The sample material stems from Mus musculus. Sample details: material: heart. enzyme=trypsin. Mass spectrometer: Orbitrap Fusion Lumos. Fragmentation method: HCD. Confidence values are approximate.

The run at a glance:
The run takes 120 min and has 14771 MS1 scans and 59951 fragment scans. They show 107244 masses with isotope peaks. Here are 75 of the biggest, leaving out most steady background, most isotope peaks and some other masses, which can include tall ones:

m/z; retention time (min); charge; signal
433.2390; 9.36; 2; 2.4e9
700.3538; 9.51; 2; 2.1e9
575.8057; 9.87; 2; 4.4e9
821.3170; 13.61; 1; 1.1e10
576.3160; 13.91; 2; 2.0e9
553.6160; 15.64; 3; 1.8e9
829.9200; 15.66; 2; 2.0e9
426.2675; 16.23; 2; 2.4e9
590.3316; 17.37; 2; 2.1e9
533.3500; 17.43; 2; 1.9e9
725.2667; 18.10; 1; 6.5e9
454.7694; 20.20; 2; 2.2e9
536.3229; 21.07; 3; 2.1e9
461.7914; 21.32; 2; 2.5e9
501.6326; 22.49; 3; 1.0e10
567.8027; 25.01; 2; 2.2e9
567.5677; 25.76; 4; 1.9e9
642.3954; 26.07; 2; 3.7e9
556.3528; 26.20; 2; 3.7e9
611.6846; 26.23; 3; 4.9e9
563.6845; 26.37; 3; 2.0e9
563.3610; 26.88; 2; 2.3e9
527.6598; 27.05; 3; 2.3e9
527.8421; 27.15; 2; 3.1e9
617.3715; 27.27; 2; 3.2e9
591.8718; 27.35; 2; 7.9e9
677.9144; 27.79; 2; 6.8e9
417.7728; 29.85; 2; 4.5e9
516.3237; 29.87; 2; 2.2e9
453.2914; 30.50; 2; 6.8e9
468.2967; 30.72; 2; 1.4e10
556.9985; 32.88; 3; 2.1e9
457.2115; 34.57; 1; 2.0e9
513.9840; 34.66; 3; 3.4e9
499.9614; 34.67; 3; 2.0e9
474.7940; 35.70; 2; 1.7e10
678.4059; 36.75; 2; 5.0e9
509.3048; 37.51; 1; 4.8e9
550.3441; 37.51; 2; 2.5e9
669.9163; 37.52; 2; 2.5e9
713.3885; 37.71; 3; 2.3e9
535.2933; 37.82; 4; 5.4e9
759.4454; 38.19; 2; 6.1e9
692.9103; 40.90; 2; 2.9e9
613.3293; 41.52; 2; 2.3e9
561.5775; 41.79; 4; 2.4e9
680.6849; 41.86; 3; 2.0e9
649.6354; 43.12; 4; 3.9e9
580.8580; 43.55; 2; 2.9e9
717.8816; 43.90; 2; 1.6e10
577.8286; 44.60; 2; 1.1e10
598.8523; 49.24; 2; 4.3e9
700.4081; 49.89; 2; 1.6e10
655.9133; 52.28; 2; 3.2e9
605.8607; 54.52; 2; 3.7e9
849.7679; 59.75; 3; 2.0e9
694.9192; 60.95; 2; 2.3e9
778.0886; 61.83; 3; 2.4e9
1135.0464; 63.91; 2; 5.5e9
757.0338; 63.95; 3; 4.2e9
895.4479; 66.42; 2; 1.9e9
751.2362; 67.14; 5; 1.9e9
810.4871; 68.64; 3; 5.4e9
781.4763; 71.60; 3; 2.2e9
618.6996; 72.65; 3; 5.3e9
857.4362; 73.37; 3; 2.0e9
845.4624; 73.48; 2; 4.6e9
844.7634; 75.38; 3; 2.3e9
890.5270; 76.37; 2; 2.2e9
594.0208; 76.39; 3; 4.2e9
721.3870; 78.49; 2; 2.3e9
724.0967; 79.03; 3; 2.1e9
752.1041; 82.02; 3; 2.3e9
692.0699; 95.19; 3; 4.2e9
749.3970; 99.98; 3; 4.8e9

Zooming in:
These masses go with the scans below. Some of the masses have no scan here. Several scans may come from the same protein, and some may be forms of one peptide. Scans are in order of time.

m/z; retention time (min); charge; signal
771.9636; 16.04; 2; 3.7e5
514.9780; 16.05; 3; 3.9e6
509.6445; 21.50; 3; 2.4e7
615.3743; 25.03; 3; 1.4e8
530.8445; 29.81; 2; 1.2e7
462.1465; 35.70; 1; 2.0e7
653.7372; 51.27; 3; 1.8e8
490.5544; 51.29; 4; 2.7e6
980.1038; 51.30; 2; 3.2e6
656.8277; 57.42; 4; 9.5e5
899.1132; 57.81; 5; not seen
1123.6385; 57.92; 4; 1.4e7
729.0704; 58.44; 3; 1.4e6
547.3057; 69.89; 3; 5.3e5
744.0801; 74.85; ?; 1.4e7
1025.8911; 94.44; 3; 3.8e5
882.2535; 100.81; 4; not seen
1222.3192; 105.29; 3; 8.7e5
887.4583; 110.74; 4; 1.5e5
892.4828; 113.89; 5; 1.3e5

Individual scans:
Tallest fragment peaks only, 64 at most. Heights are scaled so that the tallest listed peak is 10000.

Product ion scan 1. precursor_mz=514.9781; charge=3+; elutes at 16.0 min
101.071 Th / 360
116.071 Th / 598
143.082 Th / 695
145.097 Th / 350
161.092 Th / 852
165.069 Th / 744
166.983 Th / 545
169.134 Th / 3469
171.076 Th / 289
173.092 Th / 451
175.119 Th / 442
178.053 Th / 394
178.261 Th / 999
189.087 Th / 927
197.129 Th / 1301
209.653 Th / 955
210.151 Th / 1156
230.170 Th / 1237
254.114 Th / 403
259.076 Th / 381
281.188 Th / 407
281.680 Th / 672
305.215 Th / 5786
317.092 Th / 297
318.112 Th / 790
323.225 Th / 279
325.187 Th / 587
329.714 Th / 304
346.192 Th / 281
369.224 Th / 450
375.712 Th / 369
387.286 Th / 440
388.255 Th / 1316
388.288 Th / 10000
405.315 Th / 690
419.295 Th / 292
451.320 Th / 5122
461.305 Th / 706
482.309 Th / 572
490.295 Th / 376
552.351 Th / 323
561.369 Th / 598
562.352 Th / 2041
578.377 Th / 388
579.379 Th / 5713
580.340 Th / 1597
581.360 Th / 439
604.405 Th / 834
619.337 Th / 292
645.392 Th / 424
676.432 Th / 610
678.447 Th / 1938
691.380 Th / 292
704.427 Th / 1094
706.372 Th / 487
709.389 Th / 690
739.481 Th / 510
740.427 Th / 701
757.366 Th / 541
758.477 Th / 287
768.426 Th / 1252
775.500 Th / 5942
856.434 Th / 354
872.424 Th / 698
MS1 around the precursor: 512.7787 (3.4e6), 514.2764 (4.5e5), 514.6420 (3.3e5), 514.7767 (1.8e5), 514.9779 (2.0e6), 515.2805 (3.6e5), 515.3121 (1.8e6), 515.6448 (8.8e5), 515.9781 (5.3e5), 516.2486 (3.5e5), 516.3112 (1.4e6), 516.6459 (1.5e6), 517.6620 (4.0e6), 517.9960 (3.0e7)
Call: STM(+15.99)K(+304.21)PVQK(+304.21)
Chance of being right: 0.99
Fragment assignments:
y4 775.500
whole tag 305.215
y2 579.379
y1 451.320
y2-NH3 562.352
y3 678.447
y4(2+) 388.255
b4 768.426
b4-CH4SO 704.427
b2 189.087
a2 161.092
y5(2+) 604.405
b3-H2O 318.112
a4 740.427
y2-NH3(2+) 281.680
y2-H2O 561.369
internal-PVQ 325.187
b4-H2O(2+) 375.712
imm. Q 101.071
b2-H2O 171.076
y4-NH3 758.477

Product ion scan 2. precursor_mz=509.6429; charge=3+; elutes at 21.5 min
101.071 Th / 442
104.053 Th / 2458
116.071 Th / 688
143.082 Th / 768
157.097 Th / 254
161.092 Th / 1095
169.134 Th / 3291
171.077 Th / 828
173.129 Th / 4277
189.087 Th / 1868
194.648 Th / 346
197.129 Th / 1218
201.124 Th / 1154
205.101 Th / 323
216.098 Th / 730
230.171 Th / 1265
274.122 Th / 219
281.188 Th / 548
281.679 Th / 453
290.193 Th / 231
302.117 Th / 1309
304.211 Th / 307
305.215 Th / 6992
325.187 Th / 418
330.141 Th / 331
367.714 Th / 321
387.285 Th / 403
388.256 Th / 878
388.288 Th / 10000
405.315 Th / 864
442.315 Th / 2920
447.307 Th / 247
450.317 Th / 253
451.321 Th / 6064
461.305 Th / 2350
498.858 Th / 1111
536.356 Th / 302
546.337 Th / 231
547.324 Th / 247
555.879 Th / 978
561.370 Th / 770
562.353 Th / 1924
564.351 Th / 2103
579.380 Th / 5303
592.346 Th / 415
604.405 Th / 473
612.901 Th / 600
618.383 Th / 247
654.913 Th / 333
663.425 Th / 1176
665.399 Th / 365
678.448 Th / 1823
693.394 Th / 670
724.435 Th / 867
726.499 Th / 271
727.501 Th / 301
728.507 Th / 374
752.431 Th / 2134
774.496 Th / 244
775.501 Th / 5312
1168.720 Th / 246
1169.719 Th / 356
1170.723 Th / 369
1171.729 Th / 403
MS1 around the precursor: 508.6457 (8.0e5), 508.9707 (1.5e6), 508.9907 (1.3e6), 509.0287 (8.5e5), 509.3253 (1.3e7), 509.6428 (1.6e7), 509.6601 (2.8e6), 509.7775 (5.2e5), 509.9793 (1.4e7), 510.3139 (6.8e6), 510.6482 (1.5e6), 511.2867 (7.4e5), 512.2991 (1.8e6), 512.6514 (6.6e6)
Compared with scan 1, the neutral mass is about 16.01 Da lighter. Shared peaks include scan 1's b2, y1, y2, y3, y4, y4(2+) and y5(2+). Shifted by that mass: that scan's b4 to 752.431.
Call: STMK(+304.21)PVQK(+304.21)
Chance of being right: 0.90
Fragment assignments:
whole tag 305.215
y1 451.321
y4 775.501
y2 579.380
imm. M 104.053
b4 752.431
y2-NH3 562.353
b2 189.087
y3 678.448
b3-H2O 302.117
a2 161.092
y4(2+) 388.256
a4 724.435
b2-H2O 171.077
y2-H2O 561.370
y5(2+) 604.405
y2-NH3(2+) 281.679
imm. Q 101.071
internal-PVQ 325.187
internal-TMK(+304.21) 665.399
b4-H2O(2+) 367.714
y2(2+) 290.193

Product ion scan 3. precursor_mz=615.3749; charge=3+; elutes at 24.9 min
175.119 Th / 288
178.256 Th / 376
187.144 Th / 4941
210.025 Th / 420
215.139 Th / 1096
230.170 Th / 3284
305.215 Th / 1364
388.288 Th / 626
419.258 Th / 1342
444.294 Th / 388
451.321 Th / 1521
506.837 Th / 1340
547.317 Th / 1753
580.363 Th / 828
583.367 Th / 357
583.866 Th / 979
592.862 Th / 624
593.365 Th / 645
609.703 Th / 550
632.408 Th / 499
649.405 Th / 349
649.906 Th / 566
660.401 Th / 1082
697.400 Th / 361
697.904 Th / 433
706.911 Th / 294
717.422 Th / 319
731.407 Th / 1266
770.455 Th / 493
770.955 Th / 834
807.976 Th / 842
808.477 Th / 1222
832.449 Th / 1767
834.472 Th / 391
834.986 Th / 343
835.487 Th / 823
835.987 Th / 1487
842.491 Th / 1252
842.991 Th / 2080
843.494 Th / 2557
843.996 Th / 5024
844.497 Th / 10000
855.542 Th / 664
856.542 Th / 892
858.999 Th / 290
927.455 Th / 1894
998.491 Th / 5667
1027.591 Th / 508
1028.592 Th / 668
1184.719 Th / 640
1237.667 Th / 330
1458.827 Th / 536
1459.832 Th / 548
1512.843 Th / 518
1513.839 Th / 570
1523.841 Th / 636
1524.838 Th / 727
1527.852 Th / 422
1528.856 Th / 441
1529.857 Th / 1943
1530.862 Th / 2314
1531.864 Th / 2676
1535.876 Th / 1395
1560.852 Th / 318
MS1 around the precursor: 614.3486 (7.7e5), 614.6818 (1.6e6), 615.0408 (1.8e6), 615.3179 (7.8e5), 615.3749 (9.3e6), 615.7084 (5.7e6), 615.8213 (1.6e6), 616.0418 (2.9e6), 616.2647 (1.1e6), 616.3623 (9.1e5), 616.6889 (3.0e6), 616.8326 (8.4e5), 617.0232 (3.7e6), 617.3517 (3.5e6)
Call: (+304.21)-NQIGDK(+304.21)EK(+304.21)
Chance of being right: 0.99
Fragment assignments:
b5 832.449
b2 547.317
y1 451.321
whole tag 305.215
b1 419.258
y3(2+) 506.837
b3 660.401
y2 580.363
y5(2+) M+1 593.365
y5 1184.719
y5(2+) 592.862
p-NH3(3+) 609.703
a3 632.408
b7(2+) M+1 697.904
b7(2+) 697.400
y6(2+) 649.405
b4 717.422

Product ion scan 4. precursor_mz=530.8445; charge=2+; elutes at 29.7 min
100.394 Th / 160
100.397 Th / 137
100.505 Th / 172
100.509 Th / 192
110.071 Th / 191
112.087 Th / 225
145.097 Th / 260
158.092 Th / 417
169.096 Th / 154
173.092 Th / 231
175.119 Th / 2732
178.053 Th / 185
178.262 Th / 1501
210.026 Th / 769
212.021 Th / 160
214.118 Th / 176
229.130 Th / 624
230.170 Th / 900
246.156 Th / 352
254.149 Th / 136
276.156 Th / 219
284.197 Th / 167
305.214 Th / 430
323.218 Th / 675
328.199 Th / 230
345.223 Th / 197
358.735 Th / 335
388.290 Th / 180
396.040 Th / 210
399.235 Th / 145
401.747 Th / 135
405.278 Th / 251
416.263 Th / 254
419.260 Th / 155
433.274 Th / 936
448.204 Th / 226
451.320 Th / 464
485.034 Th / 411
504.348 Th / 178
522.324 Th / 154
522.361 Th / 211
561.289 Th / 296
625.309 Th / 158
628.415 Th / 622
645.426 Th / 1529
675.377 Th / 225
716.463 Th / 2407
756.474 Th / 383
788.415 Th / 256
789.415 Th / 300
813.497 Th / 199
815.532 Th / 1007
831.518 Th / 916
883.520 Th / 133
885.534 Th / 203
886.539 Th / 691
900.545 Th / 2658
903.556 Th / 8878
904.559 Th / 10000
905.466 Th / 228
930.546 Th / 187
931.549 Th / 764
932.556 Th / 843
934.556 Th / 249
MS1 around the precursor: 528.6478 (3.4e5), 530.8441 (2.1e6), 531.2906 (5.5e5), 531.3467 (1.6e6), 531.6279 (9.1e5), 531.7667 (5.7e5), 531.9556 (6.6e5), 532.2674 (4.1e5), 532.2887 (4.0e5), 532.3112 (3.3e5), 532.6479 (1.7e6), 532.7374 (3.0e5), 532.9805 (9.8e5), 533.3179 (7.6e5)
Call: (+304.21)-QVIAVAR
Chance of being right: 0.95
Fragment assignments:
y1 175.119
b4 716.463
b3 645.426
b5 815.532
b1 433.274
y2-NH3 229.130
y6 628.415
whole tag 305.214
y1-NH3 158.092
y2 246.156
y4 416.263
a1 405.278
y3-NH3 328.199
imm. R-NH3 112.087
y3 345.223
a2 504.348
internal-VIA 284.197
y4-NH3 399.235

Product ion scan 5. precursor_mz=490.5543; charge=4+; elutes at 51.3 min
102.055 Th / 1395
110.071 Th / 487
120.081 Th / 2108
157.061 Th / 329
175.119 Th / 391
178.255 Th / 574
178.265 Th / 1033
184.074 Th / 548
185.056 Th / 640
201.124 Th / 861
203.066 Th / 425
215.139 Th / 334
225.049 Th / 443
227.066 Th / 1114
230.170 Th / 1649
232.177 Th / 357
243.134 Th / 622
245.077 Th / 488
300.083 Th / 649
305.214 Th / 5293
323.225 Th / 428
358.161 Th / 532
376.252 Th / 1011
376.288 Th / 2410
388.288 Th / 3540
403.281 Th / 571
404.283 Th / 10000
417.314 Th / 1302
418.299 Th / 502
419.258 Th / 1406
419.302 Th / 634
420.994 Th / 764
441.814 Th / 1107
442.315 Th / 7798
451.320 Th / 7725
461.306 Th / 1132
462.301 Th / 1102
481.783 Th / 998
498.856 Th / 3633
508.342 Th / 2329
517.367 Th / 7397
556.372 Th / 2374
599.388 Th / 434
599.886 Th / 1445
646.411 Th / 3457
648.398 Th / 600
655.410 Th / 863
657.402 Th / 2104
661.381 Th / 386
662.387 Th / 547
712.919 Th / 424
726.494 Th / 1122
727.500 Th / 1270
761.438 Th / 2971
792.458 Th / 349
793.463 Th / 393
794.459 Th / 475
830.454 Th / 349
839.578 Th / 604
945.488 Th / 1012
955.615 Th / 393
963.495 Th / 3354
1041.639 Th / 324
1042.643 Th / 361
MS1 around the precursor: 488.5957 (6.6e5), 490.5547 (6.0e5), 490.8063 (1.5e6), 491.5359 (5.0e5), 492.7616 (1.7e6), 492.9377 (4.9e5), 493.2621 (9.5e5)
Call: (+304.21)-VLEDSDLK(+304.21)K(+304.21)
Chance of being right: 0.99
Fragment assignments:
b1 404.283
y2(2+) 442.315
y1 451.320
b2 517.367
whole tag 305.214
y3(2+) 498.856
b3 646.411
b6 963.495
b4 761.438
a1 376.288
y4(2+) 556.372
y6(2+) 657.402
y5(2+) 599.886
imm. E 102.055
internal-ED-H2O 227.066
b6-H2O 945.488
internal-DS-H2O 185.056
internal-LE 243.134
y6-H2O(2+) 648.398
internal-LED 358.161
internal-ED 245.077
internal-DS 203.066
y7-H2O(2+) 712.919
b5-H2O 830.454
internal-LE-CO 215.139

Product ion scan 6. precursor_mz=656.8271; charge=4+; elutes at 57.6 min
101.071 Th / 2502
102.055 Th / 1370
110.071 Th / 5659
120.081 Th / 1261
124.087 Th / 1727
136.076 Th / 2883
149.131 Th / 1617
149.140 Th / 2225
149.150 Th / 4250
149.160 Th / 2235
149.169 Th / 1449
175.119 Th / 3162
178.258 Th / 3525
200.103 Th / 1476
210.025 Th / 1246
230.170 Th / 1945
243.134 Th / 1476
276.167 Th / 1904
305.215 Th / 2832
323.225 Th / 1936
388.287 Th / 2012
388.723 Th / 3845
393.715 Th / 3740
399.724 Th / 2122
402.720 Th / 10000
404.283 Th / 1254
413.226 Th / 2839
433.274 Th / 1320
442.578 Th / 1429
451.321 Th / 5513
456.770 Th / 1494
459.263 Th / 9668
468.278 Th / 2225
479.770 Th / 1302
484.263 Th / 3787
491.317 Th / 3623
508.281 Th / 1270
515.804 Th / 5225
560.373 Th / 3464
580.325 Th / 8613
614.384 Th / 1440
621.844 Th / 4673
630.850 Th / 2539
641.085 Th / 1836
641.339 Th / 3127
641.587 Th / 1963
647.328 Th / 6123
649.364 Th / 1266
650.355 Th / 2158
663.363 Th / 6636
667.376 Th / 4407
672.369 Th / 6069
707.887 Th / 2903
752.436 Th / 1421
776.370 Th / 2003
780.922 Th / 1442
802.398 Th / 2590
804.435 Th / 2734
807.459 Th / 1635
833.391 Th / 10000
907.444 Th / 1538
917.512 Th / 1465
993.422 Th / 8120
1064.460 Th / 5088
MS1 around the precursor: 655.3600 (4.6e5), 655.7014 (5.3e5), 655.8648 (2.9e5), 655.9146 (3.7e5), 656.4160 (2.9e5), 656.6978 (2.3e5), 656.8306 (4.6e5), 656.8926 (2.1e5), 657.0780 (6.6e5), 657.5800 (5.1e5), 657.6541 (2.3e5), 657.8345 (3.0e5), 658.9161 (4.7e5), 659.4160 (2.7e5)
Call: (+304.21)-QFSHLIETTAQAC(+57.02)GEYAHTR
Chance of being right: 0.99
Fragment assignments:
b4(2+) 402.720
y7 833.391
b5(2+) 459.263
b7(2+) 580.325
y8 993.422
y5 647.328
b9-H2O(2+) 672.369
imm. H 110.071
b6(2+) 515.804
y9 1064.460
b8-H2O(2+) 621.844
b3 667.376
y4 484.263
b4-H2O(2+) 393.715
y1 175.119
b10-H2O(2+) 707.887
imm. Y 136.076
y3 413.226
whole tag 305.215
b4 804.435
b8(2+) 630.850
imm. Q 101.071
y6 776.370
y2 276.167
internal-AQ 200.103
internal-IE 243.134
b5 917.512
b11(2+) 780.922
imm. E 102.055
b1 433.274
b3-H2O 649.364
imm. F 120.081

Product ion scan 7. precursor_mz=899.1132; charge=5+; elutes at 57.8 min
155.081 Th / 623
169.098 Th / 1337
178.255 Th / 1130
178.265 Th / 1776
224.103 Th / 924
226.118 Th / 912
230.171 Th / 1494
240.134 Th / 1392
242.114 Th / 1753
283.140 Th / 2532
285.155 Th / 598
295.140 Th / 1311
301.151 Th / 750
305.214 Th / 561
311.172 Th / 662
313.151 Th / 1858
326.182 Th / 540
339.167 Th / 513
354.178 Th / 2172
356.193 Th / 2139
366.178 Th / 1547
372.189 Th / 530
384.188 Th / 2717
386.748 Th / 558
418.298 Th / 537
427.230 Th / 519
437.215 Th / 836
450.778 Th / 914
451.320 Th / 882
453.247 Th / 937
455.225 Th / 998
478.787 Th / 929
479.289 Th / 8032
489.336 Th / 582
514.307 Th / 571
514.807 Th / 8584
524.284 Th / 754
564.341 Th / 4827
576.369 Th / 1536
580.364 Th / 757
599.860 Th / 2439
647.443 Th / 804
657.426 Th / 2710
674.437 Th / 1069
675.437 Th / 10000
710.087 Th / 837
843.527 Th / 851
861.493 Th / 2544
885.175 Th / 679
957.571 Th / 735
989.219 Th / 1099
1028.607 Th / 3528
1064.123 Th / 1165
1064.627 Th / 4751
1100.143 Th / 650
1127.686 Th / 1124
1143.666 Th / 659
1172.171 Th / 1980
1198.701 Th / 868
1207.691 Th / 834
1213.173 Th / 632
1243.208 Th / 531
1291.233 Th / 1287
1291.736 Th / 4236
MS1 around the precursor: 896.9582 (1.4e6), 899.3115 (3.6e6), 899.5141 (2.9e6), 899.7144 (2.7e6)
Call: (+304.21)-LASVPAGGAVAVSAAPGSAAPAAGSAPAAAEEK(+304.21)K(+304.21)DEK(+304.21)
Chance of being right: 0.99
Fragment assignments:
b4 675.437
y11(2+) 1064.627
y17(2+) 1291.736
b9 1028.607
internal-PGSAA 384.188
b4-H2O 657.426
y17(3+) 861.493
internal-PAGG 283.140
internal-PAGGA 354.178
y14(2+) 1172.171
internal-APGS 313.151
internal-PGS 242.114
b3 576.369
internal-AAP 240.134
internal-PA 169.098
b10 1127.686
y22(3+) 989.219
internal-PAAGSA 455.225
internal-PAGGAV 453.247
internal-PGS-H2O 224.103
internal-PAG 226.118
y1 451.320
b6 843.527
y11(3+) 710.087
y15(2+) 1207.691
a4 647.443
y2 580.364
b8 957.571
y18(3+) 885.175
internal-AAPA 311.172
y13(2+) 1143.666
y12(2+) 1100.143
internal-PG 155.081
internal-GGAV 285.155
b2 489.336
whole tag 305.214
b1 418.298
y16(2+) 1243.208

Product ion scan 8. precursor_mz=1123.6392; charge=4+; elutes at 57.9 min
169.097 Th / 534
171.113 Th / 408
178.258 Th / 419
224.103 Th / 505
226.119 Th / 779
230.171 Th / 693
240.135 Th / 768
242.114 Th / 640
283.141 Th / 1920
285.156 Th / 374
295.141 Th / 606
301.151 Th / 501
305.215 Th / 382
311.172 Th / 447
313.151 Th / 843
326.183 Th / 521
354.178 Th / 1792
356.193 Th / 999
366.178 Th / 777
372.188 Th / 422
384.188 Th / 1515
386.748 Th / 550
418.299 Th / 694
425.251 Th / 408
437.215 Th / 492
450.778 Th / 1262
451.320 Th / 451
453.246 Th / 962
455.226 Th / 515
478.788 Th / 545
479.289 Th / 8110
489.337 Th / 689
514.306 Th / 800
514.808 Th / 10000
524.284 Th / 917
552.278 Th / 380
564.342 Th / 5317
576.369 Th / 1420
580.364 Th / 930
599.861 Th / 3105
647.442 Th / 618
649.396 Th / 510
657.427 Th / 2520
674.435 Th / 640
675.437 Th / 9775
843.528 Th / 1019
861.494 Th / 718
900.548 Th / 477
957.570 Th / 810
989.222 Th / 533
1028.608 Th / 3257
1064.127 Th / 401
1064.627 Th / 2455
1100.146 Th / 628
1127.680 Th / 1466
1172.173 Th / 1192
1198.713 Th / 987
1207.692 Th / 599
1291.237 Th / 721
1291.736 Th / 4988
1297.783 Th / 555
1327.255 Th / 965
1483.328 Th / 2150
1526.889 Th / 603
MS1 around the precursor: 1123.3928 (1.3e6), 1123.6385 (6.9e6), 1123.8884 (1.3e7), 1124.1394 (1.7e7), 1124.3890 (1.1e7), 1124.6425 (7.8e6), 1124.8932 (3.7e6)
Same neutral mass as scan 7, at another charge and at about the same time. The peaks in common include scan 7's y2, y11(2+), y12(2+), y14(2+), y15(2+), y17(2+), y17(3+) and y22(3+).
Call: (+304.21)-LASVPAGGAVAVSAAPGSAAPAAGSAPAAAEEK(+304.21)K(+304.21)DEK(+304.21)
Chance of being right: 0.99
Fragment assignments:
b4 675.437
y17(2+) 1291.736
b9 1028.608
b4-H2O 657.427
y11(2+) 1064.627
y22(2+) 1483.328
internal-PAGG 283.141
internal-PAGGA 354.178
internal-PGSAA 384.188
b10 1127.680
b3 576.369
y14(2+) 1172.173
b6 843.528
b11 1198.713
y18(2+) 1327.255
internal-PAGGAV 453.246
y2 580.364
internal-APGS 313.151
b8 957.570
internal-PAG 226.119
internal-AAP 240.135
y17(3+) 861.494
b1 418.299
b2 489.337
internal-PGS 242.114
y12(2+) 1100.146
a4 647.442
b15 1526.889
y15(2+) 1207.692
b12 1297.783
internal-PA 169.097
y22(3+) 989.222
internal-PAAGSA 455.226
internal-PGS-H2O 224.103
b7 900.548
y1 451.320
internal-AAPA 311.172
internal-AV 171.113
whole tag 305.215
internal-GGAV 285.156

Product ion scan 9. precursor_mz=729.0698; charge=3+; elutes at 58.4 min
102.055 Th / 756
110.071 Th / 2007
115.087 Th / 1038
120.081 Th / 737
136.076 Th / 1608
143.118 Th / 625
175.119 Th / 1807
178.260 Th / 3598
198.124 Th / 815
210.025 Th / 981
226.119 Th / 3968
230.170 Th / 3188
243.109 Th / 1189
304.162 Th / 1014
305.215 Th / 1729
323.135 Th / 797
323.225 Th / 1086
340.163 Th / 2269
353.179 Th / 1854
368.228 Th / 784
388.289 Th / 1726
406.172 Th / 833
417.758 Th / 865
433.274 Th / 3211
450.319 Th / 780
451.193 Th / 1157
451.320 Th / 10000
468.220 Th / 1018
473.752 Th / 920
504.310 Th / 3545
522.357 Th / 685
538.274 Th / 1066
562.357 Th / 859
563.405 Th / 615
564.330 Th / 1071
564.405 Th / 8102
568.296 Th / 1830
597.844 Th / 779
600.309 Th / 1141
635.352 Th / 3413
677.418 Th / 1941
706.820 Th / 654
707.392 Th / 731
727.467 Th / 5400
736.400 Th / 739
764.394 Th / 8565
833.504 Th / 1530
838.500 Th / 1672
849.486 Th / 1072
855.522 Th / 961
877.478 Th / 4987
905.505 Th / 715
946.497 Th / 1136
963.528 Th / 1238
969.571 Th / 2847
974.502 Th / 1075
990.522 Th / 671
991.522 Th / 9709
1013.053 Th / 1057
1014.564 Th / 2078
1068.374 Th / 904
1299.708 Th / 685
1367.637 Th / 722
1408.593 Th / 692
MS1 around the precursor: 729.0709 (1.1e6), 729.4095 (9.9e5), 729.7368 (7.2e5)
Call: (+304.21)-QAMELNPQNQYLK(+304.21)
Chance of being right: 0.99
Fragment assignments:
y1 451.320
b6 991.522
b4 764.394
y2 564.405
y3 727.467
b5 877.478
internal-PQ 226.119
b2 504.310
b3 635.352
b1 433.274
y5 969.571
internal-NPQ 340.163
whole tag 305.215
y4-NH3 838.500
imm. Y 136.076
a6 963.528
internal-QN 243.109
b6-NH3 974.502
a5 849.486
internal-PQNQ 468.220
y4 855.522
internal-NQY 406.172
internal-PQ-CO 198.124
y7(2+) 597.844
imm. E 102.055
a4 736.400

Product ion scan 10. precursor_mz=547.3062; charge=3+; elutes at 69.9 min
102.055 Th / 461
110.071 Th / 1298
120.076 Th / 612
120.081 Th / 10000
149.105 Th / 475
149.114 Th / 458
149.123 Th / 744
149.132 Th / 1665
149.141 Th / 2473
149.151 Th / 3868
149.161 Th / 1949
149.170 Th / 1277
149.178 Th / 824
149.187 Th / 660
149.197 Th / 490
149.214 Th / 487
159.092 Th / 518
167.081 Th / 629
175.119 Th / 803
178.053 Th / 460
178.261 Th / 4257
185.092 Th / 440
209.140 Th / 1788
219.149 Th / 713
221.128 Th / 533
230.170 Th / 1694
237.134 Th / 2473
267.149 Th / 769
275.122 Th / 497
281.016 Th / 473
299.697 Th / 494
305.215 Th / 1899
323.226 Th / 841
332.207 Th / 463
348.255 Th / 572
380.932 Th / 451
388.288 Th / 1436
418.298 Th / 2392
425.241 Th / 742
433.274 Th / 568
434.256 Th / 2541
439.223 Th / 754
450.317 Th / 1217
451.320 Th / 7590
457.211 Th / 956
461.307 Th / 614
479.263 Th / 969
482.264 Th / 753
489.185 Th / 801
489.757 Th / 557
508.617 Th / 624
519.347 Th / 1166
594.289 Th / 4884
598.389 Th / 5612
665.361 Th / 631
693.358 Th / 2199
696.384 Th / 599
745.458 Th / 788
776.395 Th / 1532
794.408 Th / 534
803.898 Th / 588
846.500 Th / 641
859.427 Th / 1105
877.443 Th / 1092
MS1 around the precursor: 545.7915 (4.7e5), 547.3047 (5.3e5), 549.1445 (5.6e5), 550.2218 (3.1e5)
Call: HVLEDVTTFFK(+304.21)
Chance of being right: 0.99
Fragment assignments:
imm. F 120.081
y1 451.320
y2 598.389
b5 594.289
b2 237.134
b6 693.358
whole tag 305.215
a2 209.140
b7-H2O 776.395
imm. H 110.071
b8-H2O 877.443
b4 479.263
y3 745.458
b8-H2O(2+) 439.223
y4 846.500
a6 665.361
b7 794.408
y2(2+) 299.697
b3-H2O 332.207
imm. E 102.055

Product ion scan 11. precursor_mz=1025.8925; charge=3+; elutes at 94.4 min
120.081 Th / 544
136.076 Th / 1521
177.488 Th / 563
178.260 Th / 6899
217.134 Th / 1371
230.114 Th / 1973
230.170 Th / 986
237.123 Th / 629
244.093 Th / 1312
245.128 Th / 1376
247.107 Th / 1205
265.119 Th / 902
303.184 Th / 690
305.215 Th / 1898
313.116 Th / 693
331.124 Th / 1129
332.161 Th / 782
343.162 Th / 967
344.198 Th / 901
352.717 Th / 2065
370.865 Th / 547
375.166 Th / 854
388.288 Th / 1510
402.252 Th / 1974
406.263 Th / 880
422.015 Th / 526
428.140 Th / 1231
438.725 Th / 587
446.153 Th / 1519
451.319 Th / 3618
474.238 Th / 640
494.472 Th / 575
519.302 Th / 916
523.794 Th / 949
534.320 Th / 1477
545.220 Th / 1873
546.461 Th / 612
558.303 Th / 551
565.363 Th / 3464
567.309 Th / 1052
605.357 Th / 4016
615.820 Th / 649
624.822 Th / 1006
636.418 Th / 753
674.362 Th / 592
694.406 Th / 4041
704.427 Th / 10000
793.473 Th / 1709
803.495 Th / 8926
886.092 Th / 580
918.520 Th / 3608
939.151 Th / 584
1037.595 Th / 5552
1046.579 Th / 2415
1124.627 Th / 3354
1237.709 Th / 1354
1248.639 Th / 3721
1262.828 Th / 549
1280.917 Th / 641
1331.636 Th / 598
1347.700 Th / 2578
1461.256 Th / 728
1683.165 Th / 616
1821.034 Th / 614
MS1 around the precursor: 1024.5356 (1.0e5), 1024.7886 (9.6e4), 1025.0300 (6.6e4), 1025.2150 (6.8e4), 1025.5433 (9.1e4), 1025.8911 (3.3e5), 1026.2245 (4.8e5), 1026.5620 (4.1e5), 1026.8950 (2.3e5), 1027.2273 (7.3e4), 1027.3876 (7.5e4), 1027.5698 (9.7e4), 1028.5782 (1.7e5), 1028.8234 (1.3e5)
Call: (+304.21)-TQAVVDQSDVYTQVLSPFVENK(+304.21)
Chance of being right: 0.99
Fragment assignments:
b4 704.427
b5 803.495
y6 1037.595
y3 694.406
b3 605.357
b9 1248.639
y1 451.319
b6 918.520
y2 565.363
y7 1124.627
b10 1347.700
b7 1046.579
internal-TQ 230.114
whole tag 305.215
y4 793.473
imm. Y 136.076
internal-DQSD 446.153
b2 534.320
internal-PF 245.128
internal-PF-CO 217.134
y8 1237.709
internal-DQ 244.093
internal-YT-H2O 247.107
internal-DQS 331.124
internal-VDQ 343.162
y6(2+) 519.302
internal-YT 265.119
internal-PFV 344.198
b1 406.263
internal-SPF 332.161
internal-DQS-H2O 313.116
internal-YT-CO 237.123
imm. F 120.081

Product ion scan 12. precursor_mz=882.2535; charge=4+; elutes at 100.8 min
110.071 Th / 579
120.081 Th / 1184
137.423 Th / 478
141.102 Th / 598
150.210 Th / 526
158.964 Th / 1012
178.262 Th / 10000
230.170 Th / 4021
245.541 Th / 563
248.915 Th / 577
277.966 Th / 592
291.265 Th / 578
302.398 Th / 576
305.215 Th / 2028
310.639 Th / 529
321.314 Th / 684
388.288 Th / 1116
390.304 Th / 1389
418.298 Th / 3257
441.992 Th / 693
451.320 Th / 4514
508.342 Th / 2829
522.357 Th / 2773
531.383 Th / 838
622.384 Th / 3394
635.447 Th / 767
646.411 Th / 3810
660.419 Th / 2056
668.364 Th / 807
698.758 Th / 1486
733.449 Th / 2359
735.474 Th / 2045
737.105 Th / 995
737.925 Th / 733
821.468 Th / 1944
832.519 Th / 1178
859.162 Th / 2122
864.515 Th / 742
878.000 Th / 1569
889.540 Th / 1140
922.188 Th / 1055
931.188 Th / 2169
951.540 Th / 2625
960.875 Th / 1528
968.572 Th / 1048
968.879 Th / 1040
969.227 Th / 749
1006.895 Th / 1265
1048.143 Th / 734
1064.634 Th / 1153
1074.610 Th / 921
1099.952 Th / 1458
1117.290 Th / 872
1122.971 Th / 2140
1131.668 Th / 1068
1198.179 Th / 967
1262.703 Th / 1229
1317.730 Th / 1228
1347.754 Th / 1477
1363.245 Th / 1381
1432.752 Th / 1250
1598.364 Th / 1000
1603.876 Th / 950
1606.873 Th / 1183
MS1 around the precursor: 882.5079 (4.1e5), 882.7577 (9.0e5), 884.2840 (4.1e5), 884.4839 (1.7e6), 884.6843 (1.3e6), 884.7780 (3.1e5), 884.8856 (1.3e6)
Call: (+304.21)-ILDSVGIEADDDRLNK(+304.21)VISELNGK(+304.21)
Chance of being right: 0.99
Fragment assignments:
y1 451.320
b3 646.411
y3 622.384
b1 418.298
y2 508.342
y6 951.540
b4 733.449
b20(3+) 931.188
b18(3+) 859.162
y12(3+) 660.419
y4 735.474
whole tag 305.215
b17(3+) 821.468
p-NH3(4+) 878.000
y21(3+) 960.875
y13(3+) 698.758
y19(2+) 1347.754
a1 390.304
b22(3+) 1006.895
b11 1432.752
y17(2+) 1262.703
b10 1317.730
b5 832.519
y7 1064.634
b6 889.540
b8 1131.668
b21(3+) 968.879
y14(3+) 737.105
y16(2+) 1198.179
b2 531.383
y5 864.515

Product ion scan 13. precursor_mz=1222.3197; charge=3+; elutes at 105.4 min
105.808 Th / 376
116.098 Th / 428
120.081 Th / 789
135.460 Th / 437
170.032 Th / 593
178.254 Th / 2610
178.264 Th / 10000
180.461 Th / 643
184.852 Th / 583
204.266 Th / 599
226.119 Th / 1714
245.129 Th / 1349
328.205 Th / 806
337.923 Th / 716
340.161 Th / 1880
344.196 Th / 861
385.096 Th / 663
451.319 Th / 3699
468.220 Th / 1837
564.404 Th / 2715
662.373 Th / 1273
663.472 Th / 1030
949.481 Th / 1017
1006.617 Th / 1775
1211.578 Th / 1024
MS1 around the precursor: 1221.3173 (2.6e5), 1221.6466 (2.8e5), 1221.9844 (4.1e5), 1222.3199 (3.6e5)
Call: no reliable match

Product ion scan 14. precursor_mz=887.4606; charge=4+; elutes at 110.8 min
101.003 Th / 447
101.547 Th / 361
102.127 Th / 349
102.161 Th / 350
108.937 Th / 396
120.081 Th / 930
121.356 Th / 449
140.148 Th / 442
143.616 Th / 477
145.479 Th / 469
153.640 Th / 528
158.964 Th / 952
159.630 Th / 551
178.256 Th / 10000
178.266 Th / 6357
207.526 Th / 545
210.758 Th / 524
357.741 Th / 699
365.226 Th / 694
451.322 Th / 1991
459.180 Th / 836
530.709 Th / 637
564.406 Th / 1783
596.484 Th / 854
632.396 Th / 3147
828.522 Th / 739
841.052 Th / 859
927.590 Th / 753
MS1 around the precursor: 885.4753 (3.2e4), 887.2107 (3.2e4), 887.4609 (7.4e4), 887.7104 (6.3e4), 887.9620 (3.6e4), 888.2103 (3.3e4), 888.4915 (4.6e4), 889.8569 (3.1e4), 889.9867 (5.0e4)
Call: unknown

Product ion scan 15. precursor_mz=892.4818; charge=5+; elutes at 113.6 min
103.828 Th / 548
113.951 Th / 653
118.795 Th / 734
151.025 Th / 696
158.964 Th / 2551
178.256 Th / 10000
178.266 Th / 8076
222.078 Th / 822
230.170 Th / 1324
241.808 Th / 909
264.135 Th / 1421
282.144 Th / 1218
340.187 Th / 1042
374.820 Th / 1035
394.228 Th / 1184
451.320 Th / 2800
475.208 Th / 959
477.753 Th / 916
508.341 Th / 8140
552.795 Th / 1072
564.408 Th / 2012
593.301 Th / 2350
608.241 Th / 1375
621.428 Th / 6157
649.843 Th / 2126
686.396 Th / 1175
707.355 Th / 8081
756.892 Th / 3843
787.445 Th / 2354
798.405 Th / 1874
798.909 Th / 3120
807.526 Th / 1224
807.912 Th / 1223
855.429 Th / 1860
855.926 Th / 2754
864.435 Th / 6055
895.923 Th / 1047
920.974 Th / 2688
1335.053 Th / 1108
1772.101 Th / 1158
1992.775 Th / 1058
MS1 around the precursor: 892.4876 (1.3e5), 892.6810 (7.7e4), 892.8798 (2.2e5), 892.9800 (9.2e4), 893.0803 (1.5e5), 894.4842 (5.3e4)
Call: (+304.21)-MIHTPDADLDVTNILQADEPTTLATNTLDLNSVLGK(+304.21)
Chance of being right: 0.90
Fragment assignments:
y2 508.341
b10(2+) 707.355
y3 621.428
b13(2+) 864.435
b11(2+) 756.892
b12-H2O(2+) M+1 798.909
y1 451.320
b13-NH3(2+) 855.926
b14(2+) 920.974
b4 787.445
b8(2+) 593.301
b9(2+) 649.843
b12-H2O(2+) 798.405
b13-H2O(2+) 855.429
y5 807.526
b4(2+) 394.228
b3 686.396

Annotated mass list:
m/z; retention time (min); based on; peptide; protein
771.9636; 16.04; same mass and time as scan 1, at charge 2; STM(+15.99)K(+304.21)PVQK(+304.21); Hspa5
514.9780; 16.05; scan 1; STM(+15.99)K(+304.21)PVQK(+304.21); Hspa5
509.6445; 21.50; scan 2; STMK(+304.21)PVQK(+304.21); Hspa5
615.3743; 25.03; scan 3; (+304.21)-NQIGDK(+304.21)EK(+304.21); Hspa5
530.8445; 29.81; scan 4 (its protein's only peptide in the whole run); (+304.21)-QVIAVAR; Drg1 (or a close relative) (rests on one peptide)
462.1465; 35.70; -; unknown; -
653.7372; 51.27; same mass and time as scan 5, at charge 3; (+304.21)-VLEDSDLK(+304.21)K(+304.21); Hspa5
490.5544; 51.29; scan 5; (+304.21)-VLEDSDLK(+304.21)K(+304.21); Hspa5
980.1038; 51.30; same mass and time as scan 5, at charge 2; (+304.21)-VLEDSDLK(+304.21)K(+304.21); Hspa5
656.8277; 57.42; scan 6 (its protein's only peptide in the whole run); (+304.21)-QFSHLIETTAQAC(+57.02)GEYAHTR; Mrps2 (rests on one peptide)
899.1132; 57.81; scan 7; (+304.21)-LASVPAGGAVAVSAAPGSAAPAAGSAPAAAEEK(+304.21)K(+304.21)DEK(+304.21); Rplp2
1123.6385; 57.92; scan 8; (+304.21)-LASVPAGGAVAVSAAPGSAAPAAGSAPAAAEEK(+304.21)K(+304.21)DEK(+304.21); Rplp2
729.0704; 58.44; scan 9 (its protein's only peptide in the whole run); (+304.21)-QAMELNPQNQYLK(+304.21); Ifit3 (rests on one peptide)
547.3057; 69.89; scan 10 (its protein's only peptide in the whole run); HVLEDVTTFFK(+304.21); Commd8 (rests on one peptide)
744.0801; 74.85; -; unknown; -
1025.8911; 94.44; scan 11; (+304.21)-TQAVVDQSDVYTQVLSPFVENK(+304.21); Rmc1
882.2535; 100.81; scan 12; (+304.21)-ILDSVGIEADDDRLNK(+304.21)VISELNGK(+304.21); Rplp2
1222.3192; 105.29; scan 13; unknown; -
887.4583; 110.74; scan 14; unknown; -
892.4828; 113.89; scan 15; (+304.21)-MIHTPDADLDVTNILQADEPTTLATNTLDLNSVLGK(+304.21); Aimp2

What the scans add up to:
- Scans 1, 2, 3 and 5: 3 peptides of Endoplasmic reticulum chaperone BiP (Hspa5, P20029). These scans cover residues 338-354 and 575-582 of its 655 residues.
- Scans 7, 8 and 12: 2 peptides of Large ribosomal subunit protein P2 (Rplp2, P99027). These scans cover residues 26-49 and 62-98 of its 115 residues.